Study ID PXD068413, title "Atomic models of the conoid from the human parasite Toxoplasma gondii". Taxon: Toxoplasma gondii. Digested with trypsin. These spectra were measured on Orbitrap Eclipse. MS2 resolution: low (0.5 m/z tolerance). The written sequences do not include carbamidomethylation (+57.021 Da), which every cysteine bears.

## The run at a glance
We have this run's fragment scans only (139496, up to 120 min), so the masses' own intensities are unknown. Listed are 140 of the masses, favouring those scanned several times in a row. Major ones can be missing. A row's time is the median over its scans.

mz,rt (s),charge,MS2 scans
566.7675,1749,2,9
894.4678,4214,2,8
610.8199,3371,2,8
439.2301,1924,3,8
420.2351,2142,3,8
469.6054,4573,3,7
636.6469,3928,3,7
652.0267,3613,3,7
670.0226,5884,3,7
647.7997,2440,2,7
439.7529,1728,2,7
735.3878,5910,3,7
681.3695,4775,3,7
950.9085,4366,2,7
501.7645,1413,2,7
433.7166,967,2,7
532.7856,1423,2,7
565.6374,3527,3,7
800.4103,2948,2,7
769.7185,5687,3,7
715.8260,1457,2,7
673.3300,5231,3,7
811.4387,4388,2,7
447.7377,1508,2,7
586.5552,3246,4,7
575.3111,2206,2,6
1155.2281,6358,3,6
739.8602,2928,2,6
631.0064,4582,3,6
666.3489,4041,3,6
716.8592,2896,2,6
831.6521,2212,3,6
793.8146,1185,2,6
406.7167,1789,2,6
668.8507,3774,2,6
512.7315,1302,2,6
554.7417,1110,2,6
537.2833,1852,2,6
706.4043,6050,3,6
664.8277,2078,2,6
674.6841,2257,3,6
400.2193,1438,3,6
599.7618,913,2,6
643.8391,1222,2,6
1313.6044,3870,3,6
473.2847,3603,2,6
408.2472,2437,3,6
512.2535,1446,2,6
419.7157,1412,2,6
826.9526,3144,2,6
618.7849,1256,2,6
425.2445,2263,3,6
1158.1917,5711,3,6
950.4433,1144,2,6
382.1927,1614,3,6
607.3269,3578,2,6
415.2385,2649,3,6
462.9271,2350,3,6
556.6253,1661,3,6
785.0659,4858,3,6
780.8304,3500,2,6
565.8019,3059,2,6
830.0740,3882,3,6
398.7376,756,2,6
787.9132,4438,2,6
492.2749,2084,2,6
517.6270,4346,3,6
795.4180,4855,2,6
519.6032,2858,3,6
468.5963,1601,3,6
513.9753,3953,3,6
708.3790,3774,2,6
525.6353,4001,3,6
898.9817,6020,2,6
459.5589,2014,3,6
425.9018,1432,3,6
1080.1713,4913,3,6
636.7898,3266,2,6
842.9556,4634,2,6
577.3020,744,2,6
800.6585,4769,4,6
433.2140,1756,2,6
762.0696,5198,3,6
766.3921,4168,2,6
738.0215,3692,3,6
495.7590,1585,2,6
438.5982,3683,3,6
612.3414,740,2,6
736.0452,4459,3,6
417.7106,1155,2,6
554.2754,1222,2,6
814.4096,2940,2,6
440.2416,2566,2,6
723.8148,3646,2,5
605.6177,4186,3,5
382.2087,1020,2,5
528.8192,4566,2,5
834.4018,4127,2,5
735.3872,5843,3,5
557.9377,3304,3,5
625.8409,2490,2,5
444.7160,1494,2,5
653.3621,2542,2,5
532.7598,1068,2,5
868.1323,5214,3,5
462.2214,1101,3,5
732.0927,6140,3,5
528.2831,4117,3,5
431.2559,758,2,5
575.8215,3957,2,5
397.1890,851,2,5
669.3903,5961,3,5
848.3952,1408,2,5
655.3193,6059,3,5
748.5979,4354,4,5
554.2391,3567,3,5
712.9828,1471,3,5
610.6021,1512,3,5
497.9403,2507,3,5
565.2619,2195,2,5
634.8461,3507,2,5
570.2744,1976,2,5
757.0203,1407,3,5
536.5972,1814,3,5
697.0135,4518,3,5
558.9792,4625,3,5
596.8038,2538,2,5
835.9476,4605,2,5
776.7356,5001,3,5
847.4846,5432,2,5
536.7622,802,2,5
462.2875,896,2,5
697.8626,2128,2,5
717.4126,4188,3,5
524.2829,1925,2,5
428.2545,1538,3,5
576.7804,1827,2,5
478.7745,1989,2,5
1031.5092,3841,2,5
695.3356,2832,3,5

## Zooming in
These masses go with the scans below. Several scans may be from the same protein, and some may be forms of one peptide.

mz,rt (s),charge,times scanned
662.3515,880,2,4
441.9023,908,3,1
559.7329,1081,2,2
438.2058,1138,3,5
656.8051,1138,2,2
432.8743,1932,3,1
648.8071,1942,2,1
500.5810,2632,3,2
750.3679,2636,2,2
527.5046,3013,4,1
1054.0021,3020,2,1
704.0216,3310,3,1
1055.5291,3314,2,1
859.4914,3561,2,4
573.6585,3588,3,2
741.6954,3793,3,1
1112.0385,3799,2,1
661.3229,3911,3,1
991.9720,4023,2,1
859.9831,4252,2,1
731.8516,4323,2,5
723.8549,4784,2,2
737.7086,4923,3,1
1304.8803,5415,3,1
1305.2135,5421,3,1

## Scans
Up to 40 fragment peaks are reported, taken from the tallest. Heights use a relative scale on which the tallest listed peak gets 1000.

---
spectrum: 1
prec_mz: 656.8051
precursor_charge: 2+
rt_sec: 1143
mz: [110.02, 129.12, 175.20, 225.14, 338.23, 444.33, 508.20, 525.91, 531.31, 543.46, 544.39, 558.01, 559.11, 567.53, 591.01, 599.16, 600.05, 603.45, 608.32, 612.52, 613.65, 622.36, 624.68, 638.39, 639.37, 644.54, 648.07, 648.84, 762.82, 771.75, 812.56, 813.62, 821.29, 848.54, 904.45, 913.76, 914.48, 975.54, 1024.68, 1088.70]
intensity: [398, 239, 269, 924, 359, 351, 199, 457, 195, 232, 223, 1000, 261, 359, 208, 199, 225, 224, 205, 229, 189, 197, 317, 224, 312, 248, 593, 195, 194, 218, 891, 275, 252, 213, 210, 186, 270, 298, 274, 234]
Assignments:
904.45 y7
975.54 y8 +A
1088.70 y9 +L
225.14 b2 +SH
338.23 b3 +L
129.12 y1-H2O
648.07 precursor-H2O(2+)
110.02 imm(H)
Peptide matches:
1) SHLASIM[Oxidation]CYSK, probability 90%

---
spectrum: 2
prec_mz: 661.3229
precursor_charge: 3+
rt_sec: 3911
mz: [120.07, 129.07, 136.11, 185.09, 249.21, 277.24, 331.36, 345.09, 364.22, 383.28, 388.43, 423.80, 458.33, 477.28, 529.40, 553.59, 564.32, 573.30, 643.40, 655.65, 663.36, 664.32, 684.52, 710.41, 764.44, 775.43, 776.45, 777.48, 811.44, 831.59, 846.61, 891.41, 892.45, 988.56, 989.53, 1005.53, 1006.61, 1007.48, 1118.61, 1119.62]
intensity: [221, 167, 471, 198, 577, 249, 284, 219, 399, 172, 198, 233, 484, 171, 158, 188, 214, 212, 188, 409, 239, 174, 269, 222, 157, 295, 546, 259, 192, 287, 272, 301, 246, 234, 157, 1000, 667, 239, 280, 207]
Assignments:
364.22 y3 +GCK
477.28 y4 +L
564.32 y5 +S
331.36 y6(2+) +P
776.45 y7 +D
891.41 y8 +D
1005.53 y9 +N
1118.61 y10 +I
277.24 b2 +LY
643.40 y6-H2O
775.43 b8-H2O
423.80 b9-H2O(2+)
249.21 a2
655.65 precursor-H2O(3+)
136.11 imm(Y)
777.48 y7 M+1
1006.61 y9 M+1
1119.62 y10 M+1
Peptide matches:
1) LYASSGLTAINDDPSLGCK, probability 99%

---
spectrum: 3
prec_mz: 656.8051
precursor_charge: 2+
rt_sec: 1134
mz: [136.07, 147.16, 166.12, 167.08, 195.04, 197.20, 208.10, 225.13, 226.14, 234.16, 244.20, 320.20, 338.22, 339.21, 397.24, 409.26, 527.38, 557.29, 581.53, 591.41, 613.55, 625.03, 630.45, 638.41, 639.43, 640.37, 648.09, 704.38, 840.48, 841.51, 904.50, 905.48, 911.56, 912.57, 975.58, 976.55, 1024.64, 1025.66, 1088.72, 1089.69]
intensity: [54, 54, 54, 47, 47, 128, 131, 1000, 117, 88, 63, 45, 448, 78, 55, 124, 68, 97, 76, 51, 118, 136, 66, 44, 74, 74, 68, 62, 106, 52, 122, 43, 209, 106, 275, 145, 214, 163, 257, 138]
Same precursor as scan 1 and at about the same time. The peaks in common include that scan's b2, b3, y7, y8 and y9.
Assignments:
147.16 y1 +K
234.16 y2 +S
397.24 y3 +Y
557.29 y4 +C
704.38 y5 +M[Oxidation]
904.50 y7 +SI
975.58 y8 +A
1088.72 y9 +L
613.55 y10(2+) +H
225.13 b2 +SH
338.22 b3 +L
409.26 b4 +A
208.10 b2-NH3
320.20 b3-H2O
591.41 b6-H2O
197.20 a2
648.09 precursor-H2O(2+)
136.07 imm(Y)
905.48 y7 M+1
976.55 y8 M+1
1089.69 y9 M+1
Peptide matches:
1) SHLASIM[Oxidation]CYSK, probability 99%

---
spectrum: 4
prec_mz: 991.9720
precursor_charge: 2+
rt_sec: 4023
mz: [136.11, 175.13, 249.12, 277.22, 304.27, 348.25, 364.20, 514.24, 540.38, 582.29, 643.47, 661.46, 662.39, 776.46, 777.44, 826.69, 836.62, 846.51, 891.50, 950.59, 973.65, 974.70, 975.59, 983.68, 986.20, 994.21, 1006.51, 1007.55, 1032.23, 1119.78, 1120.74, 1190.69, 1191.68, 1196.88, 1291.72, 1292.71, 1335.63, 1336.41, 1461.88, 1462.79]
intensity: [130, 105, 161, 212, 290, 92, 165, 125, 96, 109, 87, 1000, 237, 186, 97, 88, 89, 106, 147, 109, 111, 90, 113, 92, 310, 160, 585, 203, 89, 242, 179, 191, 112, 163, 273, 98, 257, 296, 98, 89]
Compared with scan 2, this peptide measures about 0.98 Da heavier. Shared peaks include scan 2's b2, y3, y7 and y8.
Assignments:
364.20 y3 +GCK
661.46 y6 +PSL
776.46 y7 +D
891.50 y8 +D
1006.51 y9 +N[Deamidated]
1119.78 y10 +I
1190.69 y11 +A
1291.72 y12 +T
1461.88 y14 +GL
277.22 b2 +LY
348.25 b3 +A
643.47 y6-H2O
846.51 b9-H2O
249.12 a2
136.11 imm(Y)
662.39 y6 M+1
777.44 y7 M+1
1007.55 y9 M+1
1120.74 y10 M+1
1191.68 y11 M+1
1292.71 y12 M+1
1462.79 y14 M+1
Peptide matches:
1) LYASSGLTAIN[Deamidated]DDPSLGCK, probability 98%

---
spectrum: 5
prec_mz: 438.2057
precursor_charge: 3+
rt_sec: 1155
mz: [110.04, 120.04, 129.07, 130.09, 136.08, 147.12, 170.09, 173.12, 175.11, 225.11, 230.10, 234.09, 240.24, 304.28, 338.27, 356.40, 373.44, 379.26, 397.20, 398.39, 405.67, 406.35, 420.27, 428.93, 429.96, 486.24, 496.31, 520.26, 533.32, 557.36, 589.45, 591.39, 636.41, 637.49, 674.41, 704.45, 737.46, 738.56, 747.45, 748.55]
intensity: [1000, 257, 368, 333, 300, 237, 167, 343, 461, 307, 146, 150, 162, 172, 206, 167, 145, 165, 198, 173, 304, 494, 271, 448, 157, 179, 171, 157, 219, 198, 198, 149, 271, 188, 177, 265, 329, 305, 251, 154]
The same neutral mass as scan 3, at another charge and at about the same time. Recurring here: scan 3's b2, b3, y1, y2, y3, y4 and y5.
Assignments:
147.12 y1 +K
234.09 y2 +S
397.20 y3 +Y
557.36 y4 +C
704.45 y5 +M[Oxidation]
225.11 b2 +SH
338.27 b3 +L
170.09 b3(2+)
496.31 b5 +AS
129.07 y1-H2O
591.39 b6-H2O
110.04 imm(H)
136.08 imm(Y)
Peptide matches:
1) SHLASIM[Oxidation]CYSK, probability 99%

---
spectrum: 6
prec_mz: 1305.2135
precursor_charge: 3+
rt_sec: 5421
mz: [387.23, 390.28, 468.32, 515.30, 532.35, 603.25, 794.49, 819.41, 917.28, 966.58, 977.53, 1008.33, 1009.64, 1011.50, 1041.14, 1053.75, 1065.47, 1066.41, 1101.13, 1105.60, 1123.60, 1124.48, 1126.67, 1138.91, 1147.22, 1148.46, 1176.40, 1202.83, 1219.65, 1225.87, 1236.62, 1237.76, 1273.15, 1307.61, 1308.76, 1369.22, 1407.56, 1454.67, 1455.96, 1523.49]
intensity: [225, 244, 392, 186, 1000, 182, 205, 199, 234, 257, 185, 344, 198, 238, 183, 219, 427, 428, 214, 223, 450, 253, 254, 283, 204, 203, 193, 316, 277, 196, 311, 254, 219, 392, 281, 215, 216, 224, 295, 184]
Assignments:
390.28 y3 +GWK
1008.33 y9
1123.60 y10 +D
1236.62 y11 +L
1307.61 y12 +A
1454.67 y13 +F
819.41 b7
1065.47 b9 +FV
1219.65 y11-NH3
1105.60 y20-H2O(2+) or y10-H2O
1124.48 y10 M+1
1237.76 y11 M+1
1308.76 y12 M+1
Peptide matches:
1) SHNDAFM[Oxidation]FVCSSNDGSALQCDVFALDNTNSSDGWK via the M+1 peak, probability 90%

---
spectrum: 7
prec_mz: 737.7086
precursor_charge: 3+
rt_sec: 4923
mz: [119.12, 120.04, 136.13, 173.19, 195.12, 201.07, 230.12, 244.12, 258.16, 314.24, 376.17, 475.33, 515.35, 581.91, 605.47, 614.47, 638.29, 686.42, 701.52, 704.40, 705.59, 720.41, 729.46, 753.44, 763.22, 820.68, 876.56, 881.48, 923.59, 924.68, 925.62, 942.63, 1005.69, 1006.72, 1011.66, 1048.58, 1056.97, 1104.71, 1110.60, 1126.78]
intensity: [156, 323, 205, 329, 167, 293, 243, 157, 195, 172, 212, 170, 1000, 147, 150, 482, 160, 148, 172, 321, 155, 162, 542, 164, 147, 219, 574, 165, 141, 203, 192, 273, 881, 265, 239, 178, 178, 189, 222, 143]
Assignments:
701.52 y6
1011.66 y8 +FY
763.22 y13(2+)
820.68 y14(2+) +D
1005.69 y18(2+)
1056.97 y19(2+) +T
201.07 b2 +VT
258.16 b3 +G
173.19 a2
230.12 a3 or y2-H2O
120.04 imm(F)
136.13 imm(Y)
Peptide matches:
1) VTGAGWDN[Deamidated]GVLEFYVTRPTK, probability 85%

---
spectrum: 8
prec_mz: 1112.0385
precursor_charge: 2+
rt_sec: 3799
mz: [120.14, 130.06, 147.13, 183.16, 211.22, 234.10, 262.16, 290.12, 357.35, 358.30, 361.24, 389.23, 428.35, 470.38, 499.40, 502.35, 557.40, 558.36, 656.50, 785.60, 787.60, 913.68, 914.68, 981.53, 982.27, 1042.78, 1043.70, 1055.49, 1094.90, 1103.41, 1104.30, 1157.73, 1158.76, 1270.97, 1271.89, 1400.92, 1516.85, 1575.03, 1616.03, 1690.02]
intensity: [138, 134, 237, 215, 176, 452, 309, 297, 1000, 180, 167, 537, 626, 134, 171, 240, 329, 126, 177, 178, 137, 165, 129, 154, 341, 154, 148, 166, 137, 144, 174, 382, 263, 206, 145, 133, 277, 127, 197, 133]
Assignments:
147.13 y1 +K
357.35 y3 +PI
470.38 y4 +L
557.40 y5 +S
656.50 y6 +V
785.60 y7 +E
913.68 y8 +K
1042.78 y9 +E
1157.73 y10 +D
1270.97 y11 +I
787.60 y14(2+) +SSE
981.53 y18(2+)
262.16 b2 +NF
389.23 b4-NH3
234.10 a2
1103.41 precursor-H2O(2+)
120.14 imm(F)
358.30 y3 M+1
558.36 y5 M+1
1158.76 y10 M+1
1271.89 y11 M+1
Peptide matches:
1) NFSGEDSSEIDEKEVSLPIK, probability 99%

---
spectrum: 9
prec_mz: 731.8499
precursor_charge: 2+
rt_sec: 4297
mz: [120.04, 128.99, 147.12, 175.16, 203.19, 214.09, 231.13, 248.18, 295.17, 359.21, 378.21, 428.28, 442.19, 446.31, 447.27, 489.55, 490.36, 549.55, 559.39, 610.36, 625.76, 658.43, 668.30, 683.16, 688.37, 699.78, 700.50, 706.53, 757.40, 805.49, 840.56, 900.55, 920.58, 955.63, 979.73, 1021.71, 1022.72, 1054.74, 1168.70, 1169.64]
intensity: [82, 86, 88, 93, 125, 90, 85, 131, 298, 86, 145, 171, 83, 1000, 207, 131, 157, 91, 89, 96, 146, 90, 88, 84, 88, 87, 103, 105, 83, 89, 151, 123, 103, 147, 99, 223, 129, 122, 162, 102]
Assignments:
147.12 y1 +K
248.18 y2 +T
446.31 y4 +PT
559.39 y5 +I
706.53 y6 +F
805.49 y7 +V
920.58 y8 +D
1021.71 y9 +T
1168.70 y10 +F
295.17 b2 +M[Oxidation]M[Oxidation]
442.19 b3 +F
757.40 b6 +TDV
231.13 y2-NH3
428.28 y4-H2O
658.43 b5 or y11(2+)
447.27 y4 M+1
1022.72 y9 M+1
1169.64 y10 M+1
Peptide matches:
1) M[Oxidation]M[Oxidation]FTDVFIPTTK, probability 99%

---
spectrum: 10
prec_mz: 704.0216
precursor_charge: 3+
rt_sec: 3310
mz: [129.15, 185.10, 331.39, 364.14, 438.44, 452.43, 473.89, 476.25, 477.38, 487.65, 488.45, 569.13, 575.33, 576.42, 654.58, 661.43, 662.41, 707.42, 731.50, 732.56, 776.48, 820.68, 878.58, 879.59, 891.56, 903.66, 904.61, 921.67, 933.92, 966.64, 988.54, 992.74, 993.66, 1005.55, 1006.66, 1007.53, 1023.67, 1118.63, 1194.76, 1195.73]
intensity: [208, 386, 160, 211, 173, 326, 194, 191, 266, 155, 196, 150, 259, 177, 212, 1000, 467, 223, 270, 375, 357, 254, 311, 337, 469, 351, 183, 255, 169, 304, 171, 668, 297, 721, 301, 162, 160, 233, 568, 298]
Compared with scan 2, this peptide measures about 128.10 Da heavier. The peaks in common include scan 2's y3, y4, y6(2+), y7, y8, y9 and y10.
Assignments:
364.14 y3 +GCK
477.38 y4 +L
661.43 y6 +PS
331.39 y6(2+)
776.48 y7 +D
891.56 y8 +D
1005.55 y9 +N
1118.63 y10 +I
476.25 b4
707.42 b7 +SSG
820.68 b8 +L
921.67 b9 +T
992.74 b10 +A
129.15 y1-H2O
988.54 y9-NH3
903.66 b9-H2O
662.41 y6 M+1
993.66 b10 M+1
1006.66 y9 M+1
Peptide matches:
1) KLYASSGLTAINDDPSLGCK, probability 99%

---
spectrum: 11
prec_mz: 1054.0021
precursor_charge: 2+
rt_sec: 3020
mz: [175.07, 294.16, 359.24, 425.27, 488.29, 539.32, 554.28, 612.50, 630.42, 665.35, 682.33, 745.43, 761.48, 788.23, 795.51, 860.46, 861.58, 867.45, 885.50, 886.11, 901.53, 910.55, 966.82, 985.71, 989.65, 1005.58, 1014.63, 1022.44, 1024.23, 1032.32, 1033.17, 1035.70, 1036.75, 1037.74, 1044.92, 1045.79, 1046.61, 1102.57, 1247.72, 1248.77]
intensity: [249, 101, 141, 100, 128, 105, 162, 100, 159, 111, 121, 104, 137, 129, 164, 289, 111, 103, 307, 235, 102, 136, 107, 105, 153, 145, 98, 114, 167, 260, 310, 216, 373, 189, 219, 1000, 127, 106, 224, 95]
Assignments:
175.07 y1 +R
359.24 y3 +AL
488.29 y4 +E
1005.58 y8
1247.72 y10 +LE
682.33 y11(2+) +D
885.50 y14(2+) +HRN
985.71 y16(2+) +AE
745.43 b6
860.46 b7 +D
1102.57 b9 +LE
910.55 b15(2+)
1044.92 precursor-H2O(2+)
861.58 b7 M+1
1248.77 y10 M+1
Peptide matches:
1) HAEHRNDLETTWEEALR, probability 99%

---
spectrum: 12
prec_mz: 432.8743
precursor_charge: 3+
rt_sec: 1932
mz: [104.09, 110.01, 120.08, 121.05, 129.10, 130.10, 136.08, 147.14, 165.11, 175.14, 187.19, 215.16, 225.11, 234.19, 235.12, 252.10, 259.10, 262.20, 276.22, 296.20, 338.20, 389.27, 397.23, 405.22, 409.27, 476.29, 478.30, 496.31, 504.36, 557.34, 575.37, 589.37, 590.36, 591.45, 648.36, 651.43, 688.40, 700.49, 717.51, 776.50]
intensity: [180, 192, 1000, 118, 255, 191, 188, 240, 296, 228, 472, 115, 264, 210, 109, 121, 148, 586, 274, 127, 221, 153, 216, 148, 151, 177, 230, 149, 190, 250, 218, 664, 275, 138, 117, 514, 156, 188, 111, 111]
Relative to scan 5, the neutral mass is about 15.99 Da lighter. Shared peaks include that scan's b2, b3, b5, y1, y2, y3 and y4. Shifted by that mass: scan 5's y5 to 688.40.
Assignments:
147.14 y1 +K
234.19 y2 +S
397.23 y3 +Y
557.34 y4 +C
688.40 y5 +M
225.11 b2 +SH
338.20 b3 +L
409.27 b4 +A
496.31 b5 +S
129.10 y1-H2O
478.30 b5-H2O
296.20 b6-H2O(2+)
104.09 imm(M)
110.01 imm(H)
136.08 imm(Y)
Peptide matches:
1) SHLASIMCYSK, probability 99%

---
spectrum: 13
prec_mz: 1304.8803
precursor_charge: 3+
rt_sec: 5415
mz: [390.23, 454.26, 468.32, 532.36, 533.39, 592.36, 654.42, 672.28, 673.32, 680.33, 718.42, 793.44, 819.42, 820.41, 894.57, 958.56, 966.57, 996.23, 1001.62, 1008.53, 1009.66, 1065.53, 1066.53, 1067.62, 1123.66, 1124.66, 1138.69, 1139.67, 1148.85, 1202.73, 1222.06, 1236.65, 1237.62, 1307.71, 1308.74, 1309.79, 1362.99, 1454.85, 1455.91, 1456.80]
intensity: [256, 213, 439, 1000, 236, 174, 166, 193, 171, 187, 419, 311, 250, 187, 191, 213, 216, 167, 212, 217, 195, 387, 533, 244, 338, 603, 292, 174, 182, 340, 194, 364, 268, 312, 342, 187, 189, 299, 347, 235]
Assignments:
390.23 y3 +GWK
592.36 y5 +SD
793.44 y7 +NS
894.57 y8 +T
1008.53 y9 +N
1123.66 y10 +D
1236.65 y11 +L
1307.71 y12 +A
1454.85 y13 +F
454.26 b4
672.28 b6 +AF
819.42 b7 +M[Oxidation]
966.57 b8 +F
1065.53 b9 +V
654.42 y12(2+) or b6-H2O
1237.62 y11 M+1
Peptide matches:
1) SHNDAFM[Oxidation]FVCSSNDGSALQCDVFALDNTNSSDGWK, probability 90%

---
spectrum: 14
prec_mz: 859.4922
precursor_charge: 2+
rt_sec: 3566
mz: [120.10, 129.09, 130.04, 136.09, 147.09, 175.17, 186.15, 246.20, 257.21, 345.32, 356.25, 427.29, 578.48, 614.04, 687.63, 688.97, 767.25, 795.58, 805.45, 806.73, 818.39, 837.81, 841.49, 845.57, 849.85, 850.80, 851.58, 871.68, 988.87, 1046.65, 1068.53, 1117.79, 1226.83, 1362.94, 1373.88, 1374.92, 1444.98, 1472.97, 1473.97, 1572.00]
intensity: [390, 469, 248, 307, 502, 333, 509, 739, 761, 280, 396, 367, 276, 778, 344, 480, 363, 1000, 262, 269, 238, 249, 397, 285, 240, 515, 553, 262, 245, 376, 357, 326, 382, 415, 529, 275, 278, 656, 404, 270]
Assignments:
147.09 y1 +K
246.20 y2 +V
345.32 y3 +V
1362.94 y12
767.25 y14(2+) +AV
186.15 b2 +NA
257.21 b3 +A
356.25 b4 +V
427.29 b5 +A
845.57 b8 +VYR
578.48 b11(2+) +PVN
1226.83 b12 +A
614.04 b12(2+)
1373.88 b13 +F
687.63 b13(2+)
1472.97 b14 +V
1572.00 b15 +V
129.09 y1-H2O
1444.98 y13-NH3 or a14
850.80 precursor-H2O(2+)
120.10 imm(F)
136.09 imm(Y)
1374.92 b13 M+1
1473.97 b14 M+1
Peptide matches:
1) NAAVAVYRPVNAFVVK, probability 99%

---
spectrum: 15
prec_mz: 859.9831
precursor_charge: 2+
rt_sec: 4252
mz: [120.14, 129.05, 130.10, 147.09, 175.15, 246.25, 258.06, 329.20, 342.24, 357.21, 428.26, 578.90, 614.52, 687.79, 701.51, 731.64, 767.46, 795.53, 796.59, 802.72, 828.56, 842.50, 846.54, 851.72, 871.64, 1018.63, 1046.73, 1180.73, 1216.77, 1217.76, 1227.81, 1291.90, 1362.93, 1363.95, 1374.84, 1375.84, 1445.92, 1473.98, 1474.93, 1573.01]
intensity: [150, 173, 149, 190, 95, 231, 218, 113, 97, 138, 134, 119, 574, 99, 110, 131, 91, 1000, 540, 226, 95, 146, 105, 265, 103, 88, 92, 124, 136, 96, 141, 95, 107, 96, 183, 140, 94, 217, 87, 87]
Against scan 14, this peptide measures about 0.98 Da heavier. The peaks in common include scan 14's b11(2+), b12(2+), y1, y2 and y12.
Assignments:
147.09 y1 +K
246.25 y2 +V
1291.90 y11
1362.93 y12 +A
731.64 y13(2+) +V
802.72 y15(2+) +AA
258.06 b3 +N[Deamidated]AA
357.21 b4 +V
428.26 b5 +A
846.54 b8 +VYR
578.90 b11(2+) +PVN
1227.81 b12 +A
614.52 b12(2+)
1374.84 b13 +F
1473.98 b14 +V
1573.01 b15 +V
129.05 y1-H2O
828.56 b8-H2O
329.20 a4
1445.92 a14
120.14 imm(F)
1363.95 y12 M+1
1375.84 b13 M+1
1474.93 b14 M+1
Peptide matches:
1) N[Deamidated]AAVAVYRPVNAFVVK, probability 95%

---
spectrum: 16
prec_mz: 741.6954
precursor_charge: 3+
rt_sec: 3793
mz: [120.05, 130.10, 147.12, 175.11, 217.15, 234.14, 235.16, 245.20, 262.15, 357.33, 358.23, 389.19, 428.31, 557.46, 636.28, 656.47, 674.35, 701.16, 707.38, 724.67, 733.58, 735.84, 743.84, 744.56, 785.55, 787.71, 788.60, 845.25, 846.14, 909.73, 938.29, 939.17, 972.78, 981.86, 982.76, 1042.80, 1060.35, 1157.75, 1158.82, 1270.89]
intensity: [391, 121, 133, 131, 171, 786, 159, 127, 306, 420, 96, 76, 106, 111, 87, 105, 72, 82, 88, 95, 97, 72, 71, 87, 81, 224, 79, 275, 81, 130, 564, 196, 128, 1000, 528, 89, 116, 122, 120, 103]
Same neutral mass as scan 8, in a different charge state and at about the same time. Recurring here: that scan's y5, y6, y7, y9, y10, y11, y14(2+) and y18(2+).
Assignments:
147.12 y1 +K
357.33 y3 +PI
557.46 y5 +SL
656.47 y6 +V
785.55 y7 +E
1042.80 y9 +EK
1157.75 y10 +D
1270.89 y11 +I
636.28 y11(2+)
743.84 y13(2+) +SE
787.71 y14(2+) +S
845.25 y15(2+) +D
909.73 y16(2+) +E
938.29 y17(2+) +G
981.86 y18(2+) +S
262.15 b2 +NF
175.11 b3(2+) +S
130.10 y1-NH3
972.78 y18-H2O(2+)
245.20 b2-NH3
389.19 b4-NH3
234.14 a2
735.84 precursor-H2O(3+)
120.05 imm(F)
358.23 y3 M+1
Peptide matches:
1) NFSGEDSSEIDEKEVSLPIK, probability 99%

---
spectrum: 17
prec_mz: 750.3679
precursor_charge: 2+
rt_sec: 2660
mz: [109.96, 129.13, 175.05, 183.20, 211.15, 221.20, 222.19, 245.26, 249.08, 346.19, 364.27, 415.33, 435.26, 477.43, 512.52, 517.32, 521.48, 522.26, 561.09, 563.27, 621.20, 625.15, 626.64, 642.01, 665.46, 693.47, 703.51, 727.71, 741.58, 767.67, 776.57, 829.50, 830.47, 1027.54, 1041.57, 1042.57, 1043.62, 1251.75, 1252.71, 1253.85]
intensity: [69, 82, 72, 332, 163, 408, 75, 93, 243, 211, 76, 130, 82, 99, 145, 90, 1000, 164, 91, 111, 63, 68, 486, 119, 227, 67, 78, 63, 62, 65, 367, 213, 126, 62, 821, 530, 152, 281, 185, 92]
Assignments:
175.05 y1 +R
435.26 y3 +PY
563.27 y4 +Q
829.50 y6 +HE
415.33 y6(2+)
1041.57 y8 +PD
521.48 y8(2+)
1251.75 y10 +PI
626.64 y10(2+)
249.08 b2 +TF
346.19 b3 +P
512.52 y8-H2O(2+)
221.20 a2
741.58 precursor-H2O(2+)
109.96 imm(H)
830.47 y6 M+1
1042.57 y8 M+1
1252.71 y10 M+1
Peptide matches:
1) TFPIPDHEQPYR, probability 99%

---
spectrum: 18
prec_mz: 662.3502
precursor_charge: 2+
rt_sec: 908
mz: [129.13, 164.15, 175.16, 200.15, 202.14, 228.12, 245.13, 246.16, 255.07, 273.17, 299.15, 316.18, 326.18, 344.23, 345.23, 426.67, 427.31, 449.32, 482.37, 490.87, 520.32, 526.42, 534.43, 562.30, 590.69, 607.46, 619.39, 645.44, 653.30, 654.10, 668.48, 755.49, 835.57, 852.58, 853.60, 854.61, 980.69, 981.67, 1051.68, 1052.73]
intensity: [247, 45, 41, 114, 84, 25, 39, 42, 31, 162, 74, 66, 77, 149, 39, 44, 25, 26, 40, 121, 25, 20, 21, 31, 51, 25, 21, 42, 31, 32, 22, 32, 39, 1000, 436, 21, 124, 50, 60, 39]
Assignments:
175.16 y1 +R
246.16 y2 +A
482.37 y4 +HV
668.48 y5 +W
755.49 y6 +S
852.58 y7 +P
980.69 y8 +K
490.87 y8(2+)
1051.68 y9 +A
202.14 b3 +SGG
273.17 b4 +A
344.23 b5 +A
835.57 y7-NH3
255.07 b4-H2O
326.18 b5-H2O
245.13 a4
316.18 a5
853.60 y7 M+1
981.67 y8 M+1
1052.73 y9 M+1
Peptide matches:
1) SGGAAKPSWHVAR, probability 99%

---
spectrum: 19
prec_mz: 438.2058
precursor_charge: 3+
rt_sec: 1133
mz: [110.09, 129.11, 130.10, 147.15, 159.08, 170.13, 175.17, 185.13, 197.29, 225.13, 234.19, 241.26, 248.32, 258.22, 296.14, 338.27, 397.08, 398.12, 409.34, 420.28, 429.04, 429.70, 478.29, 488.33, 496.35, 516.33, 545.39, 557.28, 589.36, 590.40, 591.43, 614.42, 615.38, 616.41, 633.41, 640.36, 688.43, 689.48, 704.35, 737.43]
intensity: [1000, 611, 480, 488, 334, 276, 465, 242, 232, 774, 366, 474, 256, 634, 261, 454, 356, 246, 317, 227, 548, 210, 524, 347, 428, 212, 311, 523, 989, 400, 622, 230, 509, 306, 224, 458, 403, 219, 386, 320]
The same neutral mass as scan 3, at another charge and at about the same time. Shared peaks include that scan's b2, b3, y1, y2, y4 and y5.
Assignments:
147.15 y1 +K
234.19 y2 +S
557.28 y4 +CY
704.35 y5 +M[Oxidation]
488.33 y8(2+) +ASI
225.13 b2 +SH
338.27 b3 +L
496.35 b5 +AS
129.11 y1-H2O
296.14 b6-H2O(2+)
197.29 a2
409.34 y6(2+) or b4
110.09 imm(H)
Peptide matches:
1) SHLASIM[Oxidation]CYSK, probability 99%

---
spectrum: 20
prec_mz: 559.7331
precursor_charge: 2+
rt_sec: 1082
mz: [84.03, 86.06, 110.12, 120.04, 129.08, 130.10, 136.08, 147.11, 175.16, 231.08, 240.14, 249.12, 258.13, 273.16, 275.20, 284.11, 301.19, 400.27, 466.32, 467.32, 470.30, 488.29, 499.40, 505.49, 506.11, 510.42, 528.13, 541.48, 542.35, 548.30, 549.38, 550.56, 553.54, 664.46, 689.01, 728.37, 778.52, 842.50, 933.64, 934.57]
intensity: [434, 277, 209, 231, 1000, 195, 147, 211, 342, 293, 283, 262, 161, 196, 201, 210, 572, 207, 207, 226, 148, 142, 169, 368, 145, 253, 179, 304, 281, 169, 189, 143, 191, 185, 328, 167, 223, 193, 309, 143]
Assignments:
175.16 y1 +R
466.32 y3 +YQ
728.37 y5 +DM[Oxidation]
842.50 y6 +N
506.11 b4
488.29 b4-H2O
249.12 a2
120.04 imm(F)
136.08 imm(Y)
Peptide matches:
1) EFNDM[Oxidation]YQR, probability 90%

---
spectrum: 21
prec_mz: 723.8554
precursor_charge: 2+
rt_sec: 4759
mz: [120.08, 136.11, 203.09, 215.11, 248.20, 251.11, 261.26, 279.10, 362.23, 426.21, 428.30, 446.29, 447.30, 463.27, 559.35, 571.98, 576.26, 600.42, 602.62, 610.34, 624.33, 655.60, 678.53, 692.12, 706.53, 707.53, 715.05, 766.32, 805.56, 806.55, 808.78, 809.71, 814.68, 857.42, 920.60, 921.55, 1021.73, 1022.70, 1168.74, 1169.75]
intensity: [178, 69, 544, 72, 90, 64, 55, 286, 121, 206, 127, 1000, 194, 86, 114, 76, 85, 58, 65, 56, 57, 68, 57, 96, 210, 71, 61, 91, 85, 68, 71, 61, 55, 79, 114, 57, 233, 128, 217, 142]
Against scan 9, the neutral mass is about 15.99 Da lighter. The peaks in common include that scan's y2, y4, y5, y6, y7, y8, y9 and y10. Shifted by that mass: scan 9's b2 to 279.10, b3 to 426.21.
Assignments:
248.20 y2 +TK
446.29 y4 +PT
559.35 y5 +I
706.53 y6 +F
805.56 y7 +V
920.60 y8 +D
1021.73 y9 +T
1168.74 y10 +F
279.10 b2 +M[Oxidation]M
426.21 b3 +F
428.30 y4-H2O
261.26 b2-H2O
624.33 b5-H2O
251.11 a2
715.05 precursor-H2O(2+)
447.30 y4 M+1
707.53 y6 M+1
921.55 y8 M+1
1022.70 y9 M+1
1169.75 y10 M+1
Peptide matches:
1) M[Oxidation]MFTDVFIPTTK, probability 60%
2) MM[Oxidation]FTDVFIPTTK, probability 40%

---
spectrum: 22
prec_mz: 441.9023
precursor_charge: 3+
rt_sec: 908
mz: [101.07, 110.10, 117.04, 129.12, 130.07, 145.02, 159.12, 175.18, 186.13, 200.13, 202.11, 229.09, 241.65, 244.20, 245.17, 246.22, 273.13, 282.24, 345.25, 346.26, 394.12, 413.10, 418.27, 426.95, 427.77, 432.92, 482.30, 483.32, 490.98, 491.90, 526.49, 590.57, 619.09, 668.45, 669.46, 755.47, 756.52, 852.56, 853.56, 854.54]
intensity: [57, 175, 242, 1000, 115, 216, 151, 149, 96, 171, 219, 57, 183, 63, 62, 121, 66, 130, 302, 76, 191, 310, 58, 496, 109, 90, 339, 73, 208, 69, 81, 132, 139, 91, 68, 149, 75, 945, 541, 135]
The same neutral mass as scan 18, at another charge and at about the same time. Recurring here: scan 18's b4, y1, y2, y4, y5, y6, y7 and y8(2+).
Assignments:
175.18 y1 +R
246.22 y2 +A
345.25 y3 +V
482.30 y4 +H
241.65 y4(2+)
668.45 y5 +W
755.47 y6 +S
852.56 y7 +P
426.95 y7(2+)
490.98 y8(2+) +K
526.49 y9(2+) +A
590.57 y11(2+) +GA
394.12 y11(3+)
619.09 y12(2+) +G
145.02 b2 +SG
202.11 b3 +G
273.13 b4 +A
229.09 y2-NH3
117.04 a2
413.10 y12(3+) or b9-H2O(2+)
110.10 imm(H)
159.12 imm(W)
483.32 y4 M+1
756.52 y6 M+1
853.56 y7 M+1
Peptide matches:
1) SGGAAKPSWHVAR, probability 99%

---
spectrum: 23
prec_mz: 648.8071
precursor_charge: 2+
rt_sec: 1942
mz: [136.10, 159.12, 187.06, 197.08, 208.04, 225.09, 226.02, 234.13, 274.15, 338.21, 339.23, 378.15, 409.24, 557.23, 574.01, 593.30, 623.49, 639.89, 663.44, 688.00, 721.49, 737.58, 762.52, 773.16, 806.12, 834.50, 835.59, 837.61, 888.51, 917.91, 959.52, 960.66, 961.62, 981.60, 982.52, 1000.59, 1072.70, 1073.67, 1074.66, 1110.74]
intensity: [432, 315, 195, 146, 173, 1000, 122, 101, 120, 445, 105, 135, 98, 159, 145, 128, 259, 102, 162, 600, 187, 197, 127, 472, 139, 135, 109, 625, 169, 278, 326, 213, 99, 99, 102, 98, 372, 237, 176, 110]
The same neutral mass as scan 12, at another charge and at about the same time. Shared peaks include that scan's b2, b3, b4, y2, y4 and y5.
Assignments:
234.13 y2 +SK
557.23 y4 +CY
688.00 y5 +M
888.51 y7 +SI
959.52 y8 +A
1072.70 y9 +L
225.09 b2 +SH
338.21 b3 +L
409.24 b4 +A
197.08 a2
639.89 precursor-H2O(2+)
136.10 imm(Y)
960.66 y8 M+1
1073.67 y9 M+1
Peptide matches:
1) SHLASIMCYSK, probability 99%

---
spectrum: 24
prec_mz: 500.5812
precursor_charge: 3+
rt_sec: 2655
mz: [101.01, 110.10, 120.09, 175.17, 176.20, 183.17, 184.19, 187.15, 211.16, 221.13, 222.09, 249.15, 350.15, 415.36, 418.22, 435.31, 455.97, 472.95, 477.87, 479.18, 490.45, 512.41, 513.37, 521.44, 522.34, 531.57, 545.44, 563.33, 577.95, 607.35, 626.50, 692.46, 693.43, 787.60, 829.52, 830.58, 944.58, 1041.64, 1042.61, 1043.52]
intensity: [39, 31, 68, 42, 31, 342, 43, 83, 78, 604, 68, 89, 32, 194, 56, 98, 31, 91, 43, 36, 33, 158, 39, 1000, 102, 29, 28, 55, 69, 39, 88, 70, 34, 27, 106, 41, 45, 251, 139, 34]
The same neutral mass as scan 17, in a different charge state and at about the same time. Recurring here: that scan's y1, y3, y4, y6, y6(2+), y8, y8(2+) and y10(2+).
Assignments:
175.17 y1 +R
435.31 y3 +PY
563.33 y4 +Q
692.46 y5 +E
829.52 y6 +H
415.36 y6(2+)
944.58 y7 +D
472.95 y7(2+)
1041.64 y8 +P
521.44 y8(2+)
577.95 y9(2+) +I
626.50 y10(2+) +P
249.15 b2 +TF
545.44 y4-H2O
512.41 y8-H2O(2+)
221.13 a2
110.10 imm(H)
120.09 imm(F)
693.43 y5 M+1
830.58 y6 M+1
1042.61 y8 M+1
Peptide matches:
1) TFPIPDHEQPYR, probability 99%

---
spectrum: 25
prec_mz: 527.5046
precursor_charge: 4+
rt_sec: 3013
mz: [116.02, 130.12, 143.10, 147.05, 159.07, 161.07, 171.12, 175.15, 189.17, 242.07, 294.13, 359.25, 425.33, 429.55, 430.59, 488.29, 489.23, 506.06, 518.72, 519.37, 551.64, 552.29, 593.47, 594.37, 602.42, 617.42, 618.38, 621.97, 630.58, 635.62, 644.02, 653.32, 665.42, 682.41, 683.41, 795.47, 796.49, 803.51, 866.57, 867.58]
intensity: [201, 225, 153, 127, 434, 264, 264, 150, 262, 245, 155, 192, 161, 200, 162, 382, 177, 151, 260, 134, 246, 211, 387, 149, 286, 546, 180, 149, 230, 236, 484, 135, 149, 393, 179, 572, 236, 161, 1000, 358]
Same neutral mass as scan 11, at another charge and at about the same time. Shared peaks include that scan's y1, y3 and y4.
Assignments:
175.15 y1 +R
359.25 y3 +AL
488.29 y4 +E
617.42 y5 +E
803.51 y6 +W
551.64 b9(2+)
602.42 b10(2+) +T
593.47 b10-H2O(2+)
644.02 b11-H2O(2+)
159.07 imm(W)
618.38 y5 M+1
Peptide matches:
1) HAEHRNDLETTWEEALR, probability 99%

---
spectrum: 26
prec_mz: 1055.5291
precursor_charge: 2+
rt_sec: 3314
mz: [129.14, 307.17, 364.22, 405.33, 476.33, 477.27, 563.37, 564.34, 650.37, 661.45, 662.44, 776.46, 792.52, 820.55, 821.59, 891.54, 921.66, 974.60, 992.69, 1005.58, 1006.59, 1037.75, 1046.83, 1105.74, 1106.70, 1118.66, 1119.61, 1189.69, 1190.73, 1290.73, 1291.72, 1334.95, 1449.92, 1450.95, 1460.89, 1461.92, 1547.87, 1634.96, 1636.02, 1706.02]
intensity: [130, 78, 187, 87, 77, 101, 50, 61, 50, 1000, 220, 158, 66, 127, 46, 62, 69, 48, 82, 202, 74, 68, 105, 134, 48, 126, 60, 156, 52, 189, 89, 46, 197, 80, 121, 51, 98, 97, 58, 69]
Same neutral mass as scan 10, in a different charge state and at about the same time. The peaks in common include scan 10's b10, y3, y4, y6, y7, y8, y9 and y10.
Assignments:
307.17 y2 +CK
364.22 y3 +G
477.27 y4 +L
564.34 y5 +S
661.45 y6 +P
776.46 y7 +D
891.54 y8 +D
1005.58 y9 +N
1118.66 y10 +I
1189.69 y11 +A
1290.73 y12 +T
1460.89 y14 +GL
1547.87 y15 +S
1634.96 y16 +S
1706.02 y17 +A
405.33 b3 +KLY
476.33 b4 +A
563.37 b5 +S
650.37 b6 +S
820.55 b8 +GL
921.66 b9 +T
992.69 b10 +A
1105.74 b11 +I
1334.95 b13 +ND
1449.92 b14 +D
129.14 y1-H2O
974.60 b10-H2O
792.52 a8
1046.83 precursor-H2O(2+)
662.44 y6 M+1
821.59 b8 M+1
1006.59 y9 M+1
1106.70 b11 M+1
1119.61 y10 M+1
1190.73 y11 M+1
1291.72 y12 M+1
1450.95 b14 M+1
1461.92 y14 M+1
1636.02 y16 M+1
Peptide matches:
1) KLYASSGLTAINDDPSLGCK, probability 99%

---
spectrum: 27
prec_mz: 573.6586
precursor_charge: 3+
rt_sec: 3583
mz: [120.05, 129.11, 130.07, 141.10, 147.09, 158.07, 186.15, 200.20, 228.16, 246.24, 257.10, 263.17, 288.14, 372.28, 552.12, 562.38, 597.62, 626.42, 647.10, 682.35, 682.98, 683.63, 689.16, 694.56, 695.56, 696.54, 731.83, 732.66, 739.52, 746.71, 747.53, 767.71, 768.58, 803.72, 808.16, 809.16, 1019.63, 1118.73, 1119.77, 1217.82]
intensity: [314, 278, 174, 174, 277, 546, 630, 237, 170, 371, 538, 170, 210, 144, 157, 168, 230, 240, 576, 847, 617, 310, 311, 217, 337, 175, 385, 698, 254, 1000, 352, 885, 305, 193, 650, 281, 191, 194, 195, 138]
The same neutral mass as scan 15, at another charge, but 11 min earlier. A modification may sit on another residue here, which would move the fragments between the two sites. Recurring here: that scan's y1, y2 and y13(2+).
Assignments:
147.09 y1 +K
246.24 y2 +V
597.62 y10(2+)
647.10 y11(2+) +V
682.35 y12(2+) +A
731.83 y13(2+) +V
767.71 y14(2+) +A
186.15 b2 +NA
257.10 b3 +A
689.16 b7
228.16 y2-H2O
158.07 a2
129.11 y1-H2O or b3(2+)
120.05 imm(F)
Peptide matches:
1) NAAVAVYRPVN[Deamidated]AFVVK, probability 90%

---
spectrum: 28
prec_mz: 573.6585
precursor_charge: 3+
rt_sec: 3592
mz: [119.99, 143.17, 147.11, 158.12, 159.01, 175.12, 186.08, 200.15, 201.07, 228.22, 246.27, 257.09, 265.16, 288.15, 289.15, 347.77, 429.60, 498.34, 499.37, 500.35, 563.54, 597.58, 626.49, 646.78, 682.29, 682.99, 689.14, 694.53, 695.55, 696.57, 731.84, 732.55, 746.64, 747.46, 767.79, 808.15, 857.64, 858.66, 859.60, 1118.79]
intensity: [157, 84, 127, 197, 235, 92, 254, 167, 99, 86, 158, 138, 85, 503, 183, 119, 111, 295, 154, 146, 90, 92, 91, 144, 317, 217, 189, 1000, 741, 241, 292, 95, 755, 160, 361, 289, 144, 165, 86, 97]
The same precursor as scan 27 and at about the same time. Shared peaks include that scan's b3, y1, y2, y10(2+), y11(2+), y12(2+), y13(2+) and y14(2+).
Assignments:
147.11 y1 +K
246.27 y2 +V
563.54 y5 +AFV
597.58 y10(2+)
646.78 y11(2+) +V
682.29 y12(2+) +A
731.84 y13(2+) +V
767.79 y14(2+) +A
186.08 b2 +NA
257.09 b3 +A
228.22 y2-H2O
158.12 a2
498.34 a6
119.99 imm(F)
Peptide matches:
1) NAAVAVYRPVN[Deamidated]AFVVK, probability 95%

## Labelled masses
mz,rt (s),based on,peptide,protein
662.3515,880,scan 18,SGGAAKPSWHVAR,Uncharacterized protein (A0A125YV77)
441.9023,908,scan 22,SGGAAKPSWHVAR,Uncharacterized protein (A0A125YV77)
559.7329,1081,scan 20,EFNDM[Oxidation]YQR,Uncharacterized protein (A0A125YV77)
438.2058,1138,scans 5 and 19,SHLASIM[Oxidation]CYSK,MIC2-associated protein M2AP (S8GDJ1)
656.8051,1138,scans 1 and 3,SHLASIM[Oxidation]CYSK,MIC2-associated protein M2AP (S8GDJ1)
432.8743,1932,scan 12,SHLASIMCYSK,MIC2-associated protein M2AP (S8GDJ1)
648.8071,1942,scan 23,SHLASIMCYSK,MIC2-associated protein M2AP (S8GDJ1)
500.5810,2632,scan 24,TFPIPDHEQPYR,Uncharacterized protein (A0A125YV77)
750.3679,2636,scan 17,TFPIPDHEQPYR,Uncharacterized protein (A0A125YV77)
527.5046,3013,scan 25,HAEHRNDLETTWEEALR,Uncharacterized protein (A0A125YV77)
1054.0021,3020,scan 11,HAEHRNDLETTWEEALR,Uncharacterized protein (A0A125YV77)
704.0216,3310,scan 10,KLYASSGLTAINDDPSLGCK,MIC2-associated protein M2AP (S8GDJ1)
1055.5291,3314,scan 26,KLYASSGLTAINDDPSLGCK,MIC2-associated protein M2AP (S8GDJ1)
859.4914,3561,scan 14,NAAVAVYRPVNAFVVK,Uncharacterized protein (A0A125YV77)
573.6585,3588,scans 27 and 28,NAAVAVYRPVN[Deamidated]AFVVK,Uncharacterized protein (A0A125YV77)
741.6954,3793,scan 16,NFSGEDSSEIDEKEVSLPIK,MIC2-associated protein M2AP (S8GDJ1)
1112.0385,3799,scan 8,NFSGEDSSEIDEKEVSLPIK,MIC2-associated protein M2AP (S8GDJ1)
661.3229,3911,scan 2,LYASSGLTAINDDPSLGCK,MIC2-associated protein M2AP (S8GDJ1)
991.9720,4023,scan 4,LYASSGLTAIN[Deamidated]DDPSLGCK,MIC2-associated protein M2AP (S8GDJ1)
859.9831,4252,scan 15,N[Deamidated]AAVAVYRPVNAFVVK,Uncharacterized protein (A0A125YV77)
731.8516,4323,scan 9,M[Oxidation]M[Oxidation]FTDVFIPTTK,Uncharacterized protein (A0A125YV77)
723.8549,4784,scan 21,M[Oxidation]MFTDVFIPTTK (site uncertain),Uncharacterized protein (A0A125YV77)
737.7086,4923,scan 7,VTGAGWDN[Deamidated]GVLEFYVTRPTK,MIC2-associated protein M2AP (S8GDJ1)
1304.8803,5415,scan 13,SHNDAFM[Oxidation]FVCSSNDGSALQCDVFALDNTNSSDGWK,MIC2-associated protein M2AP (S8GDJ1)
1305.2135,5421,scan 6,SHNDAFM[Oxidation]FVCSSNDGSALQCDVFALDNTNSSDGWK via the M+1 peak,MIC2-associated protein M2AP (S8GDJ1)

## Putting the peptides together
- Scans 1, 2, 3, 4, 5, 6, 7, 8, 10, 12, 13, 16, 19, 23 and 26: 6 peptides of MIC2-associated protein M2AP (TGME49_214940, S8GDJ1). These scans cover residues 73-92, 100-110, 127-181 and 208-227 of its 330 residues.
- Scans 9, 11, 14, 15, 17, 18, 20, 21, 22, 24, 25, 27 and 28: 6 peptides of Uncharacterized protein (TGME49_282180, A0A125YV77). These scans cover residues 37-49, 96-111, 136-143, 179-195, 254-265 and 299-310 of its 310 residues.